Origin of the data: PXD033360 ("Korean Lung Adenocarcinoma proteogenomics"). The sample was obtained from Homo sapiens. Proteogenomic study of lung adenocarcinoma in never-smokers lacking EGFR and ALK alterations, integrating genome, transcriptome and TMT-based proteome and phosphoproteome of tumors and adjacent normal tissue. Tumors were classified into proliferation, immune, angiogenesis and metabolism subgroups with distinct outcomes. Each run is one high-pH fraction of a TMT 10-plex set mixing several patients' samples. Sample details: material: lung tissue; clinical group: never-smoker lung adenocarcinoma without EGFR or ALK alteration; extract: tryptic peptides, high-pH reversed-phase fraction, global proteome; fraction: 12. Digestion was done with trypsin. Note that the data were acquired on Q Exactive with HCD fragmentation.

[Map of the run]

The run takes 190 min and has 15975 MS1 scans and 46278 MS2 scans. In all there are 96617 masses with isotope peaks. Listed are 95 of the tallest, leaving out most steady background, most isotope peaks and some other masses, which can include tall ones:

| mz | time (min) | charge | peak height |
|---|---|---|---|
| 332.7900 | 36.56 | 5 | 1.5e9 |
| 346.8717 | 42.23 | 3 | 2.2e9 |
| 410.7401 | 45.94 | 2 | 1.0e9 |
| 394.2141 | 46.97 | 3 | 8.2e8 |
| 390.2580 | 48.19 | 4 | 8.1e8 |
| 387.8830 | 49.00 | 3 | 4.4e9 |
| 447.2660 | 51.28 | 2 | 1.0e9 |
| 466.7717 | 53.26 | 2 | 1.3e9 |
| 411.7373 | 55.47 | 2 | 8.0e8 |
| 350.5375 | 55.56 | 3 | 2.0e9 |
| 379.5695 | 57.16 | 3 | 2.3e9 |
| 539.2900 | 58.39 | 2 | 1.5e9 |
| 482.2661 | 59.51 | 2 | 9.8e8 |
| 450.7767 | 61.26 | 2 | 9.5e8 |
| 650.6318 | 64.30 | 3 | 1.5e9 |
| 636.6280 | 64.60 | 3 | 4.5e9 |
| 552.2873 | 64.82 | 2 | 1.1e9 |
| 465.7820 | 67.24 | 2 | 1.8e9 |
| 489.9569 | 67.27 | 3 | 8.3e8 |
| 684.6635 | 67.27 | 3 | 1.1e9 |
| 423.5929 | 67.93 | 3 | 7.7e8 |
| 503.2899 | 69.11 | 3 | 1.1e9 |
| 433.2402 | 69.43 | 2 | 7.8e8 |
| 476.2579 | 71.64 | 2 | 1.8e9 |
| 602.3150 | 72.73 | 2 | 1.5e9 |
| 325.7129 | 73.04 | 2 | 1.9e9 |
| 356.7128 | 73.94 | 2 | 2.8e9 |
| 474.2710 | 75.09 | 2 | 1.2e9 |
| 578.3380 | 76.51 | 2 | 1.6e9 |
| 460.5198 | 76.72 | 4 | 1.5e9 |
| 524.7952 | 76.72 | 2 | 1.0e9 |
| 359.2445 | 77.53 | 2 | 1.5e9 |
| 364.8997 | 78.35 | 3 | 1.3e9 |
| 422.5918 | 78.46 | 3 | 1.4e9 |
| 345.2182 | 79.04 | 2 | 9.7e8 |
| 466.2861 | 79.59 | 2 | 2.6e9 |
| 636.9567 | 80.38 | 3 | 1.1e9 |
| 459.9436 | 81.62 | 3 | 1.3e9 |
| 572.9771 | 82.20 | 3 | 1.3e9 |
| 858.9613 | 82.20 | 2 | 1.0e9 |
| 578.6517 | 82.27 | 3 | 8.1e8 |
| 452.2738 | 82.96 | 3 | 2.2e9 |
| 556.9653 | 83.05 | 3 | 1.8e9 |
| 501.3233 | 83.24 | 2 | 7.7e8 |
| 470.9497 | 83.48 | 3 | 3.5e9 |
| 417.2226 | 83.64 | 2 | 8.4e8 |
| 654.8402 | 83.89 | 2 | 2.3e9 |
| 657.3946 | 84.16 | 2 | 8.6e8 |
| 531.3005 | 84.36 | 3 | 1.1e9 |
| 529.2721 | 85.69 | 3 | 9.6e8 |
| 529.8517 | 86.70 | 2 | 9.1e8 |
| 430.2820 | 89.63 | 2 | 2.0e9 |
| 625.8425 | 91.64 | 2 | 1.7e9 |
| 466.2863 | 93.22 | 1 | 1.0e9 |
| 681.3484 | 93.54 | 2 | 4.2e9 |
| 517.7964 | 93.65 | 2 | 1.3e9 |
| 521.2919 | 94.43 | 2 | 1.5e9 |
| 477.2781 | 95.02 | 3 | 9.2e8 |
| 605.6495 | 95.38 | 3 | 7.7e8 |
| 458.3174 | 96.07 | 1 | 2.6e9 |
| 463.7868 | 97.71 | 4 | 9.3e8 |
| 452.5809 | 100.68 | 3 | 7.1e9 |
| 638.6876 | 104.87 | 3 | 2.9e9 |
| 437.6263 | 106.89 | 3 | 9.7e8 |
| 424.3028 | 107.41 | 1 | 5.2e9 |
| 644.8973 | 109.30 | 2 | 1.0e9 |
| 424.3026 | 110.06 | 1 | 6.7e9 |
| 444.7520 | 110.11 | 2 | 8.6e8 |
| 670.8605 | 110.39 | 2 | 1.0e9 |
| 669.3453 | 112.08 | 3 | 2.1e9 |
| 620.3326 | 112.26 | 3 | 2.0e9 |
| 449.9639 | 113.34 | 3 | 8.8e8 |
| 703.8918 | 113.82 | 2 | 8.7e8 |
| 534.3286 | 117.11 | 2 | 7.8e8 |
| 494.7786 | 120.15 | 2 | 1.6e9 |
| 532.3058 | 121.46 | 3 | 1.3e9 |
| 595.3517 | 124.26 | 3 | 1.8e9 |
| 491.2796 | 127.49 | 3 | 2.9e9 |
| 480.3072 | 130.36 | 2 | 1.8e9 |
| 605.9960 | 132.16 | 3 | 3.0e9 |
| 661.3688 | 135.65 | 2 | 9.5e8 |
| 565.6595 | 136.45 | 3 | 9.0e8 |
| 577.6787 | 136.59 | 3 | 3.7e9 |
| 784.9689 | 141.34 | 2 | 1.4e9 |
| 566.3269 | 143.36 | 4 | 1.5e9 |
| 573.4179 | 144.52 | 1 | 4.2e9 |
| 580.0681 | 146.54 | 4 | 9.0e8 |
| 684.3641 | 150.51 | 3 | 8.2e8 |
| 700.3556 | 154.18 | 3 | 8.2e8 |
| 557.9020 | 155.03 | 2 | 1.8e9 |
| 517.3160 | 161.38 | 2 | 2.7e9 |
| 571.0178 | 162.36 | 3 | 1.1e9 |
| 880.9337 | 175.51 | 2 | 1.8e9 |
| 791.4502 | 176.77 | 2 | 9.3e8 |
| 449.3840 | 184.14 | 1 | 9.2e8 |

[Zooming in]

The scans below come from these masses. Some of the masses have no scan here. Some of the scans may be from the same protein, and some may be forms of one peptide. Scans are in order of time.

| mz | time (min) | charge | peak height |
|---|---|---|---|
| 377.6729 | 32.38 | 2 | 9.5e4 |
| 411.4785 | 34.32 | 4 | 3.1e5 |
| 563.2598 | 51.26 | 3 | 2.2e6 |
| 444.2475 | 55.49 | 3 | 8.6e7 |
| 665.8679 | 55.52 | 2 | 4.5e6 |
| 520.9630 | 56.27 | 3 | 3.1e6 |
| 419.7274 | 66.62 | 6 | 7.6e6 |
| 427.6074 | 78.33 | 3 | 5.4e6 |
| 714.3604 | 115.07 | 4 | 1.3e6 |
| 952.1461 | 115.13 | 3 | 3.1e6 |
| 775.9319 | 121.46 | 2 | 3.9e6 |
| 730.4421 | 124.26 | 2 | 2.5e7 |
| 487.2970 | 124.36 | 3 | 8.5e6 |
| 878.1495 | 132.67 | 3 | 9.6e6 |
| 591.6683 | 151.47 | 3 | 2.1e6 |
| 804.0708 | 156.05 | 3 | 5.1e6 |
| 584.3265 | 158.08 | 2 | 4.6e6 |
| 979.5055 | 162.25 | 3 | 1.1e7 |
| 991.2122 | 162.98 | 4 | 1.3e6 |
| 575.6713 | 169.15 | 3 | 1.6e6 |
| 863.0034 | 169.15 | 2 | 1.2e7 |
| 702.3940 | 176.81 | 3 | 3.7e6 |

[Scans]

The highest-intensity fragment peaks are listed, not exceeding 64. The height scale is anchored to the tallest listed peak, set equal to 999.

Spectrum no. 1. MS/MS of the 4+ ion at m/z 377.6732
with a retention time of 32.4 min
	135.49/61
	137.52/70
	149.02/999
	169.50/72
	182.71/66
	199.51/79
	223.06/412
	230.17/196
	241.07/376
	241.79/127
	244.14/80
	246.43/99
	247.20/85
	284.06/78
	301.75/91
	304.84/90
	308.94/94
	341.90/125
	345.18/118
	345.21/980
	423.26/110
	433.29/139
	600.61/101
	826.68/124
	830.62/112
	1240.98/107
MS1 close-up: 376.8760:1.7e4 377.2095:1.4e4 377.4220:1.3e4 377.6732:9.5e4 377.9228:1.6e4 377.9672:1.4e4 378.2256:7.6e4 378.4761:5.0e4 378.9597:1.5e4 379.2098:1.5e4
Peptide call: no reliable match

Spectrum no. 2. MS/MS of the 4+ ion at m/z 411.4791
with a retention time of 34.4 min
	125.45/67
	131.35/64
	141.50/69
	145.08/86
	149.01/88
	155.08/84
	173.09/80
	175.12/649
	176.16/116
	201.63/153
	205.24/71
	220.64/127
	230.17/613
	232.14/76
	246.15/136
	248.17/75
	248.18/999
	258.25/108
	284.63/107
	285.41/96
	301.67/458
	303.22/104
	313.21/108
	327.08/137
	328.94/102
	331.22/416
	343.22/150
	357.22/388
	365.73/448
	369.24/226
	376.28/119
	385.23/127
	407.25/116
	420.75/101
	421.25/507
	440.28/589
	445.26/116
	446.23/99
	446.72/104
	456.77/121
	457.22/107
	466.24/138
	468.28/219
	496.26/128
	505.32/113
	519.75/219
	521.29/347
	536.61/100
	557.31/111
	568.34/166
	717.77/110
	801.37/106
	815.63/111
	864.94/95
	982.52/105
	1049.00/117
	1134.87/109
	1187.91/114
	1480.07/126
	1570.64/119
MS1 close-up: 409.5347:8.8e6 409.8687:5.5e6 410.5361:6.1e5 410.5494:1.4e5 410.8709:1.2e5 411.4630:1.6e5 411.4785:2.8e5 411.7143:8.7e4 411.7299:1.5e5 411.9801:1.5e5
Peptide call: (+229.16)-RAQQQAEAERAR (confident, 99%)
From: Plectin (PLEC, Q15149)
Matched peaks:
175.12,y1
246.15,y2
201.63,y3++
301.67,y5++
357.22,b4++
421.25,b5++
456.77,b6++
521.29,b7++
385.23,y3-NH3
457.22,y8-NH3++
440.28,b2-NH3
220.64,b2-NH3++
568.34,b3-NH3
230.17,tag ion

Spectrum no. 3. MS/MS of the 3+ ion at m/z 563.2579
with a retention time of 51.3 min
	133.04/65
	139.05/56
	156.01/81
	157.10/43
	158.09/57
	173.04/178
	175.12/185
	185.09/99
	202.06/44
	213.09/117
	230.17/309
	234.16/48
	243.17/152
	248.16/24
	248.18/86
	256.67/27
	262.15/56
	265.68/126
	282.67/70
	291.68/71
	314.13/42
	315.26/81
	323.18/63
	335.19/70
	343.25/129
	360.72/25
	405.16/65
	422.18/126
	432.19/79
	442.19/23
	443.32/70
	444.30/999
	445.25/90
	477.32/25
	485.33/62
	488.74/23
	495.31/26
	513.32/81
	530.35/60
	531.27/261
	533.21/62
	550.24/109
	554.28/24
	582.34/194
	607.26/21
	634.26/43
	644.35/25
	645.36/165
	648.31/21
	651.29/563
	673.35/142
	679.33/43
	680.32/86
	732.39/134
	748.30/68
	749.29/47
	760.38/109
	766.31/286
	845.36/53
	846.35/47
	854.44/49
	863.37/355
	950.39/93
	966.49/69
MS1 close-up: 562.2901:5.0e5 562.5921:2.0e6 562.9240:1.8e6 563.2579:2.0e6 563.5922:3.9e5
Peptide call: (+229.16)-IM(+15.99)SC(+57.02)SPDTQC(+57.02)SR isolated at M+1 (probable, 90%)
From: (E3-independent) E2 ubiquitin-conjugating enzyme (UBE2O, Q9C0C9)
Matched peaks:
175.12,y1
262.15,y2
422.18,y3
550.24,y4
651.29,y5
766.31,y6
863.37,y7
432.19,y7++
950.39,y8
343.25,b1
158.09,y1-NH3
405.16,y3-NH3
533.21,y4-NH3
634.26,y5-NH3
748.30,y6-H2O
749.29,y6-NH3
845.36,y7-H2O
513.32,b3-CH4SO
673.35,b4-CH4SO
760.38,b5-CH4SO
315.26,a1
314.13,internal PDT
442.19,internal PDTQ
133.04,imm. C(cam)
230.17,tag ion

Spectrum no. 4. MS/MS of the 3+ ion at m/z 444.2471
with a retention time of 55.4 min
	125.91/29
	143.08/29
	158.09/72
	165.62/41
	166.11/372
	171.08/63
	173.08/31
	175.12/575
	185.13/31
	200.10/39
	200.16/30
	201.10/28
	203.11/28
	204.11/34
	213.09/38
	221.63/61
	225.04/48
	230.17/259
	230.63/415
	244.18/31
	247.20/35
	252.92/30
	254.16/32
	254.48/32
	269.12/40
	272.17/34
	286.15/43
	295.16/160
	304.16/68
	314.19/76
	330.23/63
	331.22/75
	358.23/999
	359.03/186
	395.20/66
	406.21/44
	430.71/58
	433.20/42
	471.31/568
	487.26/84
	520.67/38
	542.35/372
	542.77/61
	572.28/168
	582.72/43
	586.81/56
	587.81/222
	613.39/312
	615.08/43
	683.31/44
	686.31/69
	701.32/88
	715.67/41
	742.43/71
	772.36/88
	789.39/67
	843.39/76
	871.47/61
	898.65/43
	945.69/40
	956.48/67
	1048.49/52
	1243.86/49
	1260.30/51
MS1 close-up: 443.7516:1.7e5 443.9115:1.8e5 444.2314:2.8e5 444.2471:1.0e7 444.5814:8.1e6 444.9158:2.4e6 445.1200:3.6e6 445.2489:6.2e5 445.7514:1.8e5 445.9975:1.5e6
Peptide call: (+229.16)-QLAAEEERR (confident, 99%)
From: Plectin (PLEC, Q15149)
Matched peaks:
175.12,y1
331.22,y2
166.11,y2++
230.63,y3++
295.16,y4++
789.39,y6
395.20,y6++
430.71,y7++
487.26,y8++
358.23,b1
471.31,b2
542.35,b3
613.39,b4
742.43,b5
871.47,b6
158.09,y1-NH3
314.19,y2-NH3
221.63,y3-H2O++
572.28,y4-NH3
286.15,y4-H2O++
701.32,y5-NH3
772.36,y6-NH3
843.39,y7-NH3
956.48,y8-NH3
330.23,a1
143.08,internal AA
185.13,internal LA
230.17,tag ion

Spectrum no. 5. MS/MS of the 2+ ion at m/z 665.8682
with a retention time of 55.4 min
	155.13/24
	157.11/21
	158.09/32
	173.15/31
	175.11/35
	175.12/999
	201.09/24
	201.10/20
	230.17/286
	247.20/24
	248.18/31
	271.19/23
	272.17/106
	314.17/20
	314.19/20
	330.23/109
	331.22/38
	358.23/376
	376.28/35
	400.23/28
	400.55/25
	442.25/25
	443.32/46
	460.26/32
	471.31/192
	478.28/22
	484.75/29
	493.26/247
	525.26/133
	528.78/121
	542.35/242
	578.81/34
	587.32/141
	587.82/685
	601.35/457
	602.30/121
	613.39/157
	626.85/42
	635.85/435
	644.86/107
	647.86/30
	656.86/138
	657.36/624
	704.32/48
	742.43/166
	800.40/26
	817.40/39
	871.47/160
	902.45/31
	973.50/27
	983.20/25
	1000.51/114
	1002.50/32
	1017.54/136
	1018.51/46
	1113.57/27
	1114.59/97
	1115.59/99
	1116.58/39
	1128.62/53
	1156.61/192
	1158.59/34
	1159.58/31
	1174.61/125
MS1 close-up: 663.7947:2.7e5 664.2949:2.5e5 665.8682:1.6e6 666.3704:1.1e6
Same neutral mass as scan 4, at another charge and at about the same time. Recurring here: that scan's b1, b2, b3, b4, b5, b6, y1 and y2.
Peptide call: (+229.16)-QLAAEEERR (confident, 99%)
From: Plectin (PLEC, Q15149)
Matched peaks:
175.12,y1
331.22,y2
460.26,y3
973.50,y8
358.23,b1
471.31,b2
542.35,b3
613.39,b4
742.43,b5
871.47,b6
1000.51,b7
1156.61,b8
578.81,b8++
157.11,y1-H2O
158.09,y1-NH3
314.19,y2-NH3
442.25,y3-H2O
330.23,a1
443.32,a2
1128.62,a8
656.86,parent-H2O++
657.36,parent-NH3++
201.09,internal AE
230.17,tag ion

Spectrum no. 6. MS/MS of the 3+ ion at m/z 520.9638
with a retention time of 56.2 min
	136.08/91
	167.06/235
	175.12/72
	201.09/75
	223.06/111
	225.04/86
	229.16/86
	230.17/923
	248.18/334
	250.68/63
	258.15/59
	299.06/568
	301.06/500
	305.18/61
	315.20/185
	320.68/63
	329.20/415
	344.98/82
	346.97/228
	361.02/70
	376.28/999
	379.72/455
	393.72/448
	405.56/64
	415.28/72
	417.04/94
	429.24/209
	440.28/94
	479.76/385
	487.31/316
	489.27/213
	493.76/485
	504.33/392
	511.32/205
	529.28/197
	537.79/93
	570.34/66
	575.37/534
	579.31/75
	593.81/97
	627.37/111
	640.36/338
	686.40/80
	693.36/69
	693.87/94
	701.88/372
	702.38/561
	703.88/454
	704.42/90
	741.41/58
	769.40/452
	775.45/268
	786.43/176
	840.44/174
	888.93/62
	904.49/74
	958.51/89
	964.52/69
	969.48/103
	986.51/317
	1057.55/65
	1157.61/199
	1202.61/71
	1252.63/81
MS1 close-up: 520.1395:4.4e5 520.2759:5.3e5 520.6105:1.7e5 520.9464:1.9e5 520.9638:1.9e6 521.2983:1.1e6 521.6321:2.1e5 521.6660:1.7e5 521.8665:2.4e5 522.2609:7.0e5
Peptide call: (+229.16)-ARAEEAEAQK(+229.16) (confident, 99%)
From: Plectin (PLEC, Q15149)
Matched peaks:
376.28,y1
504.33,y2
575.37,y3
704.42,y4
775.45,y5
904.49,y6
229.16,b2++
329.20,b4++
786.43,b5
393.72,b5++
429.24,b6++
986.51,b7
493.76,b7++
1057.55,b8
529.28,b8++
487.31,y2-NH3
686.40,y4-H2O
440.28,b2-NH3
511.32,b3-NH3
640.36,b4-NH3
320.68,b4-NH3++
769.40,b5-NH3
840.44,b6-NH3
969.48,b7-NH3
958.51,a7
201.09,internal AE
230.17,tag ion

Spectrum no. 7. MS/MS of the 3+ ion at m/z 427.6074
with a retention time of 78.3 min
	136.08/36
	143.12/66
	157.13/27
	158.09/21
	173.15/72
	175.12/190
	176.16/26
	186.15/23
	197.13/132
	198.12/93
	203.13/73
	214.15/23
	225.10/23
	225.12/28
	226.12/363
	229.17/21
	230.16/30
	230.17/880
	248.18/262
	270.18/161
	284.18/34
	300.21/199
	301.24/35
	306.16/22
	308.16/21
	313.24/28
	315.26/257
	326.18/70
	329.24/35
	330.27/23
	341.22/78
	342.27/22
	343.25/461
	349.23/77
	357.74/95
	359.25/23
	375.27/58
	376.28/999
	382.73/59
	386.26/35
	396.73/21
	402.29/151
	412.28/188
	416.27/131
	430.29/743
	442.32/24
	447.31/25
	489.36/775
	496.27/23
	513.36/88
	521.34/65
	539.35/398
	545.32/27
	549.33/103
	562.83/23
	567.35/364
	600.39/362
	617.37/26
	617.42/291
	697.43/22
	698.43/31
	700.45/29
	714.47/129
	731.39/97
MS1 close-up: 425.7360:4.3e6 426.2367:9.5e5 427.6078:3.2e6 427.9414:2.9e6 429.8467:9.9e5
Peptide call: (+229.16)-ISHPQIK(+229.16) (confident, 99%)
From: Interactor protein for cytohesin exchange factors 1 (IPCEF1, Q8WWN9) (or a close relative)
Matched peaks:
376.28,y1
489.36,y2
617.42,y3
714.47,y4
357.74,y4++
343.25,b1
430.29,b2
567.35,b3
284.18,b3++
396.73,b5++
359.25,y1-NH3
600.39,y3-NH3
349.23,y4-NH3++
412.28,b2-H2O
549.33,b3-H2O
315.26,a1
402.29,a2
539.35,a3
198.12,internal PQ-CO
225.10,internal SH
226.12,internal PQ
230.17,tag ion

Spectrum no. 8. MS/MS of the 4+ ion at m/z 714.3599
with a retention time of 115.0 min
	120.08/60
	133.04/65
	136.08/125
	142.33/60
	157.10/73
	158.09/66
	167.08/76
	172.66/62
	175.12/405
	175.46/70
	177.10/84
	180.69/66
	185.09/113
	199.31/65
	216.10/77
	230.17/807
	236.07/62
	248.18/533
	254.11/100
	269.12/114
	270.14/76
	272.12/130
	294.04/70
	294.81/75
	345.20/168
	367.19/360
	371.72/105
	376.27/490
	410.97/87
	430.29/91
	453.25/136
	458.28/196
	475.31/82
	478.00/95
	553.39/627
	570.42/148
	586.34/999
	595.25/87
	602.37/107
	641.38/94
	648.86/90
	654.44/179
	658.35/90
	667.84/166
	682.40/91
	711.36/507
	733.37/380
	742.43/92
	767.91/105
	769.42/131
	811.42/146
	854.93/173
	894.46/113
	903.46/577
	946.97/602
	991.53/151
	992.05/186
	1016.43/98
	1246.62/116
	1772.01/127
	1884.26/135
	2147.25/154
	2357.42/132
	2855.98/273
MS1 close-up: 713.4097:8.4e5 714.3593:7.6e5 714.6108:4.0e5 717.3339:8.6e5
Peptide call: (+229.16)-DIQM(+15.99)TQSPSSLSASVGDRVTITC(+57.02)R (confident, 99%)
From: Immunoglobulin kappa variable 1-17 (IGKV1-17, P01599) (or a close relative)
Matched peaks:
175.12,y1
453.25,y7++
667.84,y12++
711.36,y13++
767.91,y14++
811.42,y15++
854.93,y16++
903.46,y17++
946.97,y18++
345.20,b1
458.28,b2
586.34,b3
733.37,b4
158.09,y1-NH3
1246.62,y11-NH3
894.46,y17-H2O++
430.29,a2
157.10,internal VG
167.08,internal SP-H2O
185.09,internal SP
216.10,internal QS
254.11,internal SPS-H2O
272.12,internal SPS
133.04,imm. C(cam)
230.17,tag ion

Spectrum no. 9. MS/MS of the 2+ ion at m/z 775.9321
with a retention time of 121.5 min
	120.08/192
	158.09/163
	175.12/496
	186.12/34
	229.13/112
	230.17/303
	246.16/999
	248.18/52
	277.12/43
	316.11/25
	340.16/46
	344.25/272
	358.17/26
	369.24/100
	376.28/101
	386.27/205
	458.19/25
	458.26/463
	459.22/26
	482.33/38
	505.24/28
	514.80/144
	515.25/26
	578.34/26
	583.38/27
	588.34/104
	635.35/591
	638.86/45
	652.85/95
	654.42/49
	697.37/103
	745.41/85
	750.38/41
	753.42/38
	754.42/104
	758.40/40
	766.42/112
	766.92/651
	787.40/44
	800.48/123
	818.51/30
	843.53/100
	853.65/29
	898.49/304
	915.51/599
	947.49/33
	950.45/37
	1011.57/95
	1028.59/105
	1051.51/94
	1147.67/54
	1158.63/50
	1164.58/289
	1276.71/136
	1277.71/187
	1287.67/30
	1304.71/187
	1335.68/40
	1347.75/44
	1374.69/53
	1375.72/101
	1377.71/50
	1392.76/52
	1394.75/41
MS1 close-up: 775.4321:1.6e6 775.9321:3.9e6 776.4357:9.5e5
Peptide call: (+229.16)-RLTAEDLFEAR isolated at M+1 (confident, 99%)
From: Plectin (PLEC, Q15149)
Matched peaks:
175.12,y1
246.16,y2
635.35,y5
750.38,y6
950.45,y8
1051.51,y9
1164.58,y10
386.27,b1
800.48,b5
915.51,b6
458.26,b6++
1028.59,b7
514.80,b7++
588.34,b8++
1304.71,b9
652.85,b9++
158.09,y1-NH3
229.13,y2-NH3
358.17,y3-NH3
505.24,y4-NH3
482.33,b2-NH3
583.38,b3-NH3
654.42,b4-NH3
898.49,b6-NH3
1011.57,b7-NH3
1158.63,b8-NH3
1287.67,b9-NH3
1276.71,a9
766.42,parent-H2O++
766.92,parent-NH3++
277.12,internal FE
316.11,internal AED
120.08,imm. F
230.17,tag ion
1277.71,a9 isotope

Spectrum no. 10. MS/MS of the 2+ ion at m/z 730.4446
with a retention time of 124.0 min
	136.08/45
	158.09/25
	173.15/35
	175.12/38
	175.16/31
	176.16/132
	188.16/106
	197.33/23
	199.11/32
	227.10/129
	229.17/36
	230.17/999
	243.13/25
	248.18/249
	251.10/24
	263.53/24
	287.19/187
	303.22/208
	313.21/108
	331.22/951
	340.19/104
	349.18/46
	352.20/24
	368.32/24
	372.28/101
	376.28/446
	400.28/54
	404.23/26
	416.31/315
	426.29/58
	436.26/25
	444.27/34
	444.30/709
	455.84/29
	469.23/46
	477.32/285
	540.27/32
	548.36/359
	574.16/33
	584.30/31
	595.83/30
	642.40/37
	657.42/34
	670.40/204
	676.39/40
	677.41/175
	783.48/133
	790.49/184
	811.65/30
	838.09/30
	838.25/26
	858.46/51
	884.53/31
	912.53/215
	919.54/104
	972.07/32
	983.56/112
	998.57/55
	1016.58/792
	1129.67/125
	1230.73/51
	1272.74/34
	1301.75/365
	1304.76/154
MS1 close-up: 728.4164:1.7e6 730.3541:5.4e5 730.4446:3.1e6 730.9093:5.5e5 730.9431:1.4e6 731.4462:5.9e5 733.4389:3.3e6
Peptide call: (+229.16)-TLPELEATK(+229.16) (confident, 99%)
From: Plectin (PLEC, Q15149)
Matched peaks:
376.28,y1
477.32,y2
548.36,y3
677.41,y4
790.49,y5
919.54,y6
1016.58,y7
1129.67,y8
331.22,b1
444.30,b2
670.40,b4
783.48,b5
912.53,b6
983.56,b7
998.57,y7-H2O
426.29,b2-H2O
303.22,a1
416.31,a2
642.40,a4
884.53,a6
199.11,internal PE-CO
227.10,internal PE
243.13,internal EL
340.19,internal LPE
469.23,internal PELE
540.27,internal PELEA
230.17,tag ion

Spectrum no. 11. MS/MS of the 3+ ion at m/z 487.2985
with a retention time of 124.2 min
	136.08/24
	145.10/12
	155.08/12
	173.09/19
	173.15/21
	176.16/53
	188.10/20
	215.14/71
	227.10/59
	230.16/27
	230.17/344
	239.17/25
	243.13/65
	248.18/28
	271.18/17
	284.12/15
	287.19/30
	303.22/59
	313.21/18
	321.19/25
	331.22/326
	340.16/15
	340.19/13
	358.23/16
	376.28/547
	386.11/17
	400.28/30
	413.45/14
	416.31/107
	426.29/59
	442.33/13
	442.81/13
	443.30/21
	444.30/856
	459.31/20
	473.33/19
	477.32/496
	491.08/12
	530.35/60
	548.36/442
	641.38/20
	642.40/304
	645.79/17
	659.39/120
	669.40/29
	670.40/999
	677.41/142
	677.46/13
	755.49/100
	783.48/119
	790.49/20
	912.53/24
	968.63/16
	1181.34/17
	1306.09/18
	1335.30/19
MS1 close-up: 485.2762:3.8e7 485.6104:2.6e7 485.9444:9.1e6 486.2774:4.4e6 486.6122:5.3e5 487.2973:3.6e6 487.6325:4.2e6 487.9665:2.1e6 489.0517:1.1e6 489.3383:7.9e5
The same neutral mass as scan 10, in a different charge state and at about the same time. The peaks in common include that scan's b4, b5, b6, y1, y2, y3, y4 and y5.
Peptide call: (+229.16)-TLPELEATK(+229.16) (confident, 99%)
From: Plectin (PLEC, Q15149)
Matched peaks:
376.28,y1
477.32,y2
239.17,y2++
548.36,y3
677.41,y4
790.49,y5
331.22,b1
444.30,b2
670.40,b4
783.48,b5
912.53,b6
459.31,y2-H2O
230.16,y2-H2O++
530.35,y3-H2O
659.39,y4-H2O
426.29,b2-H2O
303.22,a1
416.31,a2
642.40,a4
755.49,a5
145.10,internal AT-CO
155.08,internal AT-H2O
173.09,internal AT
215.14,internal EL-CO
227.10,internal PE
243.13,internal EL
340.19,internal LPE
230.17,tag ion

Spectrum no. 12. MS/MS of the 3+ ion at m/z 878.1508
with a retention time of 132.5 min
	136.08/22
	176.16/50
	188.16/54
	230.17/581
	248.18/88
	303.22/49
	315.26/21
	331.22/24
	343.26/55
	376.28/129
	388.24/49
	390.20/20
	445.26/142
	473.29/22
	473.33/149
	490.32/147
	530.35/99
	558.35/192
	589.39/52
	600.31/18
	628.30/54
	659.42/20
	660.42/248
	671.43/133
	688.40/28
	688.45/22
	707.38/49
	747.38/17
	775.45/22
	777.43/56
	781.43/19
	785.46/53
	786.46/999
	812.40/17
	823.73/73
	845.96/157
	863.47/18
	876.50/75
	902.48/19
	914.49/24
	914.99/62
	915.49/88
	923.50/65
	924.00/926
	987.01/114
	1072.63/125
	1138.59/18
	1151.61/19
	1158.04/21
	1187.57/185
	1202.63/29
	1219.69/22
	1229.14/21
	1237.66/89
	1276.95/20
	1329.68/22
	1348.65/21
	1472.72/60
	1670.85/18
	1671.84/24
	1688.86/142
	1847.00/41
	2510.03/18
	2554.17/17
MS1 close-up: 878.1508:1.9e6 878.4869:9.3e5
Peptide call: (+229.16)-TGGIIDPSTGERFPVTDAVNK(+229.16) (confident, 99%)
From: Plectin (PLEC, Q15149)
Matched peaks:
376.28,y1
490.32,y2
589.39,y3
660.42,y4
775.45,y5
876.50,y6
1072.63,y8
1219.69,y9
688.40,y10++
781.43,y12++
1847.00,y15
924.00,y15++
1151.61,y20++
331.22,b1
388.24,b2
445.26,b3
558.35,b4
671.43,b5
786.46,b6
707.38,b12++
987.01,b17++
473.29,y2-NH3
914.99,y15-H2O++
915.49,y15-NH3++
303.22,a1
530.35,a4
628.30,internal PSTGER
230.17,tag ion

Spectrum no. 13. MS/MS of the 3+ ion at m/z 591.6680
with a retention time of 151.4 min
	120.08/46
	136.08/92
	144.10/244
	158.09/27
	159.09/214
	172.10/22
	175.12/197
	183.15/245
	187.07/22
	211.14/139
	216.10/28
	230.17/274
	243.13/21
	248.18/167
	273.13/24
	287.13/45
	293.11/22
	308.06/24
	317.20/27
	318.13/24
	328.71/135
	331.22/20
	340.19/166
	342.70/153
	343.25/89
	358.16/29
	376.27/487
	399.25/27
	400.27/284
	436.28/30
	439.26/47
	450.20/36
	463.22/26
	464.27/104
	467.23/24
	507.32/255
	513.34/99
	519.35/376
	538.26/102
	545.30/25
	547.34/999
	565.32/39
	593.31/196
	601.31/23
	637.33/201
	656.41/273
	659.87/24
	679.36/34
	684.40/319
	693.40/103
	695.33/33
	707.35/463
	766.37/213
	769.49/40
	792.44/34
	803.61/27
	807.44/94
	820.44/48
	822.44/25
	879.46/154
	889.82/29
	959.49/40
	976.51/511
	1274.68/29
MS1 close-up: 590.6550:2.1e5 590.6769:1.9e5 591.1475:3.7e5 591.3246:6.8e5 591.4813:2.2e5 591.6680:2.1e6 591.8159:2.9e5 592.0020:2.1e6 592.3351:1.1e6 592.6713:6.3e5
Peptide call: (+229.16)-LGFHLPLEVAYQ(+0.98)R (confident, 99%)
From: Plectin (PLEC, Q15149)
Matched peaks:
175.12,y1
467.23,y3
538.26,y4
637.33,y5
766.37,y6
879.46,y7
976.51,y8
545.30,y9++
343.25,b1
400.27,b2
547.34,b3
684.40,b4
342.70,b4++
399.25,b5++
158.09,y1-NH3
287.13,y2-NH3
450.20,y3-NH3
959.49,y8-NH3
707.35,y12-NH3++
519.35,a3
656.41,a4
183.15,internal LP-CO
211.14,internal LP
243.13,internal LE
293.11,internal YQ(+0.98)
340.19,internal PLE
439.26,internal PLEV
120.08,imm. F
136.08,imm. Y
230.17,tag ion

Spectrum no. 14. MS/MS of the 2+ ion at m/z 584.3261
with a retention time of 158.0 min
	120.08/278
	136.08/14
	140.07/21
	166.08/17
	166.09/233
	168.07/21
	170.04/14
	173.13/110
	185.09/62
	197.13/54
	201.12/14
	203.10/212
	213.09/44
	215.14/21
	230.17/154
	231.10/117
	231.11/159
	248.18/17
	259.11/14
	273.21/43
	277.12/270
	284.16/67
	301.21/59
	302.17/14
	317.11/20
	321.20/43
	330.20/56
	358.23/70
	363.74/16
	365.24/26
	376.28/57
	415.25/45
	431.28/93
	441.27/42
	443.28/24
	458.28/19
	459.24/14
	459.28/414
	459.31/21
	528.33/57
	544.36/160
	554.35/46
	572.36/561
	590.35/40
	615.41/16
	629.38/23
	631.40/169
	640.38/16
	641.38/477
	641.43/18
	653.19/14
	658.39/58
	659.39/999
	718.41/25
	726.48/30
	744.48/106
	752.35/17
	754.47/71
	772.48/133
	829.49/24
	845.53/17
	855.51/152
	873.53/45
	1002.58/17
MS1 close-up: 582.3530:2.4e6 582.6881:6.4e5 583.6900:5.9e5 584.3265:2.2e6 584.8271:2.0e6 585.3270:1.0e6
Peptide call: (+229.16)-AGTLSITEF (confident, 99%)
From: Plectin (PLEC, Q15149)
Matched peaks:
166.09,y1
301.21,b1
358.23,b2
459.28,b3
572.36,b4
659.39,b5
772.48,b6
873.53,b7
1002.58,b8
277.12,y2-H2O
441.27,b3-H2O
554.35,b4-H2O
641.38,b5-H2O
754.47,b6-H2O
855.51,b7-H2O
273.21,a1
431.28,a3
544.36,a4
631.40,a5
744.48,a6
845.53,a7
173.13,internal LS-CO
197.13,internal TL-H2O
201.12,internal LS
203.10,internal TE-CO
213.09,internal TE-H2O
215.14,internal TL
231.10,internal TE
284.16,internal TLS-H2O
302.17,internal TLS
120.08,imm. F
230.17,tag ion

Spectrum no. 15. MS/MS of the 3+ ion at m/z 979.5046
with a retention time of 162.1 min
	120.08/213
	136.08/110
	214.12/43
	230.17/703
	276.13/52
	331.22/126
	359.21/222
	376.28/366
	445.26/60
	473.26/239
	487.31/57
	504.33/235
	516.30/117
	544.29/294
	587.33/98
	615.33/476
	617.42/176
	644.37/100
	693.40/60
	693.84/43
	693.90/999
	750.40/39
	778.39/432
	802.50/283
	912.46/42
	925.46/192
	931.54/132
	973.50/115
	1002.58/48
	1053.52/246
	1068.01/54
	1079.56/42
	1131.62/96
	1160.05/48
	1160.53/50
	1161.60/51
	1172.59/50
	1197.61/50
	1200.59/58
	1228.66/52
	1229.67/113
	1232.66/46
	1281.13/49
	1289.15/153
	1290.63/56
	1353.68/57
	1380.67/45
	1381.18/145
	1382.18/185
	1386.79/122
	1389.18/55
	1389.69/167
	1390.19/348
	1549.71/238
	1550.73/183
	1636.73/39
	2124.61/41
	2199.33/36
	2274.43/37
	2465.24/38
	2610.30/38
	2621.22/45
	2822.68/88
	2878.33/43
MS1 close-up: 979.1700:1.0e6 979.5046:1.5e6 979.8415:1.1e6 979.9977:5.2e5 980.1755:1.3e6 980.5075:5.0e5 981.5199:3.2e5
Peptide call: (+229.16)-ENAAYFQFFSDVREAEGQLQK(+229.16) isolated at M+1 (confident, 99%)
From: Plectin (PLEC, Q15149)
Matched peaks:
376.28,y1
504.33,y2
617.42,y3
802.50,y5
931.54,y6
1002.58,y7
1131.62,y8
644.37,y9++
1386.79,y10
693.90,y10++
1079.56,y16++
1289.15,y20++
359.21,b1
473.26,b2
544.29,b3
615.33,b4
778.39,b5
925.46,b6
1053.52,b7
1200.59,b8
1549.71,b11
1160.05,b18++
487.31,y2-NH3
331.22,a1
445.26,a2
516.30,a3
587.33,a4
750.40,a5
1172.59,a8
973.50,parent-NH3+++
276.13,internal FQ
120.08,imm. F
136.08,imm. Y
230.17,tag ion

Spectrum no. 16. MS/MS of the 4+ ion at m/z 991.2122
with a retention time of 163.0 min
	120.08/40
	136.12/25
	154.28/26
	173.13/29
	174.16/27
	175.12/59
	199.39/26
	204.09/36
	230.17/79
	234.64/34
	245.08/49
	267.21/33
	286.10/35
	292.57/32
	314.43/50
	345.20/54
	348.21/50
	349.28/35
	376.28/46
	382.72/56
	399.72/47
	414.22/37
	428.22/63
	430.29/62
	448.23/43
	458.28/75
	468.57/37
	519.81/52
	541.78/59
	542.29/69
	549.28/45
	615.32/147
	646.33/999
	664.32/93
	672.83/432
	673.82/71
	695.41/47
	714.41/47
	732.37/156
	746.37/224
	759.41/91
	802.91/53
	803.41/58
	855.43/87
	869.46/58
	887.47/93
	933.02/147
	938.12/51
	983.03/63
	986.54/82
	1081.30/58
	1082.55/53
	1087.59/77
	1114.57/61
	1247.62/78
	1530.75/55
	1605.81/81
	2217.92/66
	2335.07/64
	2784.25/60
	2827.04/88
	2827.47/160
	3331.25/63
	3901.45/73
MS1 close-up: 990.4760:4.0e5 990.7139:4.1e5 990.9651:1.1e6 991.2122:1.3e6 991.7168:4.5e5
Peptide call: (+229.16)-LTHNC(+57.02)LNFDFIGTSTDESSDDLC(+57.02)TVQIPTSWR isolated at M+3 (probable, 90%)
From: Exportin-7 (XPO7, Q9UIA9)
Matched peaks:
175.12,y1
448.23,y3
549.28,y4
646.33,y5
759.41,y6
887.47,y7
986.54,y8
1087.59,y9
1247.62,y10
695.41,b4
348.21,b4++
855.43,b5
428.22,b5++
1082.55,b7
541.78,b7++
615.32,b8++
672.83,b9++
746.37,b10++
802.91,b11++
869.46,y7-H2O
664.32,b9-NH3++
245.08,internal DE
120.08,imm. F
230.17,tag ion
542.29,b7++ isotope
803.41,b11++ isotope

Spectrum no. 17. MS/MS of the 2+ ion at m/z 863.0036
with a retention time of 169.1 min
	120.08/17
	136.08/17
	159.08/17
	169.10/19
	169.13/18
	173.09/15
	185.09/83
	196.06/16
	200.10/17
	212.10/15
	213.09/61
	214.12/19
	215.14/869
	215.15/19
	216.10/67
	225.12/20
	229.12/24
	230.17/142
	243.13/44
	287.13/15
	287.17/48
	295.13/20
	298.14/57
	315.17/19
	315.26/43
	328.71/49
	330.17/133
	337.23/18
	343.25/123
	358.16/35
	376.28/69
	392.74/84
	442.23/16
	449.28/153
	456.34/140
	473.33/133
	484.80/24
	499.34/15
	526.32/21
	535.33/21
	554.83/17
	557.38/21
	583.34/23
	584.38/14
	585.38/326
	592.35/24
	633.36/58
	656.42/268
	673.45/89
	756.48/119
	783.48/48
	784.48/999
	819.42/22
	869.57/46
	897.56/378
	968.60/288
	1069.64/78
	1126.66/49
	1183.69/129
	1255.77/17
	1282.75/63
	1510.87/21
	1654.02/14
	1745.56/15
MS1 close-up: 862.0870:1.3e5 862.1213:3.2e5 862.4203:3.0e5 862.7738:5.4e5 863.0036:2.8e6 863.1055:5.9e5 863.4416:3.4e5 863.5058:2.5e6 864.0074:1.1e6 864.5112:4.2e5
Peptide call: (+229.16)-LLEAQIATGGVIDPV (confident, 99%)
From: Plectin (PLEC, Q15149) (or a close relative)
Matched peaks:
215.14,y2
330.17,y3
343.25,b1
456.34,b2
585.38,b3
656.42,b4
784.48,b5
897.56,b6
968.60,b7
1069.64,b8
1126.66,b9
1183.69,b10
1282.75,b11
1510.87,b13
315.26,a1
557.38,a3
756.48,a5
869.57,a6
159.08,internal TG
173.09,internal AT
185.09,internal DP-CO
200.10,internal AQ
213.09,internal DP
214.12,internal GGV
216.10,internal TGG
225.12,internal LE-H2O
229.12,internal ID
243.13,internal LE
287.13,internal ATGG
315.17,internal TGGV
442.23,internal LEAQ
230.17,tag ion

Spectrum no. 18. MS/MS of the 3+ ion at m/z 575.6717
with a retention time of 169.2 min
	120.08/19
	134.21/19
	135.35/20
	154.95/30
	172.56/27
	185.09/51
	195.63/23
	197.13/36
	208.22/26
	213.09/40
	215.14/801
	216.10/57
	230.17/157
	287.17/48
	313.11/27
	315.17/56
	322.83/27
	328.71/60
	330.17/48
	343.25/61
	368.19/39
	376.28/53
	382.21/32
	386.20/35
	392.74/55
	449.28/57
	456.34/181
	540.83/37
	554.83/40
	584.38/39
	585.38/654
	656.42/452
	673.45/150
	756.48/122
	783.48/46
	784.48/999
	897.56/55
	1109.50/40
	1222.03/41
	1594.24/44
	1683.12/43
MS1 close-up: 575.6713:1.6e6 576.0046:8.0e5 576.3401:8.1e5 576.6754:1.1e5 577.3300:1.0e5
Same neutral mass as scan 17, in a different charge state and at about the same time. Shared peaks include scan 17's b1, b2, b3, b4, b5, b6, y2 and y3.
Peptide call: (+229.16)-LLEAQIATGGVIDPV (confident, 99%)
From: Plectin (PLEC, Q15149) (or a close relative)
Matched peaks:
215.14,y2
330.17,y3
343.25,b1
456.34,b2
585.38,b3
656.42,b4
784.48,b5
897.56,b6
197.13,y2-H2O
756.48,a5
185.09,internal DP-CO
213.09,internal DP
216.10,internal TGG
315.17,internal TGGV
230.17,tag ion

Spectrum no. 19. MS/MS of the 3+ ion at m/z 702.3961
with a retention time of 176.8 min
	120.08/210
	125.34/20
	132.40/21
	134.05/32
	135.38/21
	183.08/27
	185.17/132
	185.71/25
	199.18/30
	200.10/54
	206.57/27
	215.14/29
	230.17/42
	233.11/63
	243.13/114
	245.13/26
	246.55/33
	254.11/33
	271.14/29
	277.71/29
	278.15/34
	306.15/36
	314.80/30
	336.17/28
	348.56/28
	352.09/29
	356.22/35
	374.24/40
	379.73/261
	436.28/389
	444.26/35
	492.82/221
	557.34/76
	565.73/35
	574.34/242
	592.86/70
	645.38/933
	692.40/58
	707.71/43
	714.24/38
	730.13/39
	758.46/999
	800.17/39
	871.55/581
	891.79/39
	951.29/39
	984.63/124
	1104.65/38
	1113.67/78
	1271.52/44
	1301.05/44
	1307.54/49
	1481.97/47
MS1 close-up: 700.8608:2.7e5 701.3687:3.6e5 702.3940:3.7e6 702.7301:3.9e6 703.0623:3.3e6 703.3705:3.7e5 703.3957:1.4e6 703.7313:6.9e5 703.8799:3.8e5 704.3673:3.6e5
Peptide call: (+229.16)-ATTAALLLEAQAATGFLVD (probable, 90%)
From: Plectin (PLEC, Q15149)
Matched peaks:
134.05,y1
233.11,y2
574.34,b4
645.38,b5
758.46,b6
871.55,b7
984.63,b8
1113.67,b9
200.10,internal AQ
215.14,internal LE-CO
243.13,internal LE
271.14,internal AQA
306.15,internal TGF
356.22,internal LLE
120.08,imm. F
230.17,tag ion

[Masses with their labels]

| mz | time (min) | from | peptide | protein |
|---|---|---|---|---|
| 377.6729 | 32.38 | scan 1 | unassigned | - |
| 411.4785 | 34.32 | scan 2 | (+229.16)-RAQQQAEAERAR | PLEC |
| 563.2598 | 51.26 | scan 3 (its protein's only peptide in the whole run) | (+229.16)-IM(+15.99)SC(+57.02)SPDTQC(+57.02)SR isolated at M+1 | UBE2O (rests on one peptide) |
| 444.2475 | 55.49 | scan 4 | (+229.16)-QLAAEEERR | PLEC |
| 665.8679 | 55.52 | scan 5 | (+229.16)-QLAAEEERR | PLEC |
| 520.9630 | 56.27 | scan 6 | (+229.16)-ARAEEAEAQK(+229.16) | PLEC |
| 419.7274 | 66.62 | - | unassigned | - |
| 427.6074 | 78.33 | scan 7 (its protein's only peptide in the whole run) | (+229.16)-ISHPQIK(+229.16) | IPCEF1 (or a close relative) (rests on one peptide) |
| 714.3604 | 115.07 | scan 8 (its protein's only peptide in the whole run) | (+229.16)-DIQM(+15.99)TQSPSSLSASVGDRVTITC(+57.02)R | IGKV1-17 (or a close relative) (rests on one peptide) |
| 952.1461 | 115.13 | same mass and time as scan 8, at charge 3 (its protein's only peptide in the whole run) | (+229.16)-DIQM(+15.99)TQSPSSLSASVGDRVTITC(+57.02)R | IGKV1-17 (or a close relative) (rests on one peptide) |
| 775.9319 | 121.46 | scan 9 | (+229.16)-RLTAEDLFEAR isolated at M+1 | PLEC |
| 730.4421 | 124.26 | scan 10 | (+229.16)-TLPELEATK(+229.16) | PLEC |
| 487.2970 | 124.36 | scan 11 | (+229.16)-TLPELEATK(+229.16) | PLEC |
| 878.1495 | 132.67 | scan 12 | (+229.16)-TGGIIDPSTGERFPVTDAVNK(+229.16) | PLEC |
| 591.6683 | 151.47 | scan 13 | (+229.16)-LGFHLPLEVAYQ(+0.98)R | PLEC |
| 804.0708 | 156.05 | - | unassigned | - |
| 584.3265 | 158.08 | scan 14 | (+229.16)-AGTLSITEF | PLEC |
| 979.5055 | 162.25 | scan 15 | (+229.16)-ENAAYFQFFSDVREAEGQLQK(+229.16) isolated at M+1 | PLEC |
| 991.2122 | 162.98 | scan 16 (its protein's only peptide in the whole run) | (+229.16)-LTHNC(+57.02)LNFDFIGTSTDESSDDLC(+57.02)TVQIPTSWR isolated at M+3 | XPO7 (rests on one peptide) |
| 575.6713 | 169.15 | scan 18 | (+229.16)-LLEAQIATGGVIDPV | PLEC (or a close relative) |
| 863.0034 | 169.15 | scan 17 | (+229.16)-LLEAQIATGGVIDPV | PLEC (or a close relative) |
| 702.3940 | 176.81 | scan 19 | (+229.16)-ATTAALLLEAQAATGFLVD | PLEC |

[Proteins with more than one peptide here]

- Scans 2, 4, 5, 6, 9, 10, 11, 12, 13, 14, 15, 17, 18 and 19: 11 peptides of Plectin (PLEC, Q15149). These scans cover residues 857-877, 1258-1266, 1617-1626, 1750-1761, 2111-2119, 2942-2956, 3519-3537, 3783-3793, 3951-3963, 4361-4369 and 4455-4475 of its 4684 residues. 1 of the peptides could also come from a close relative.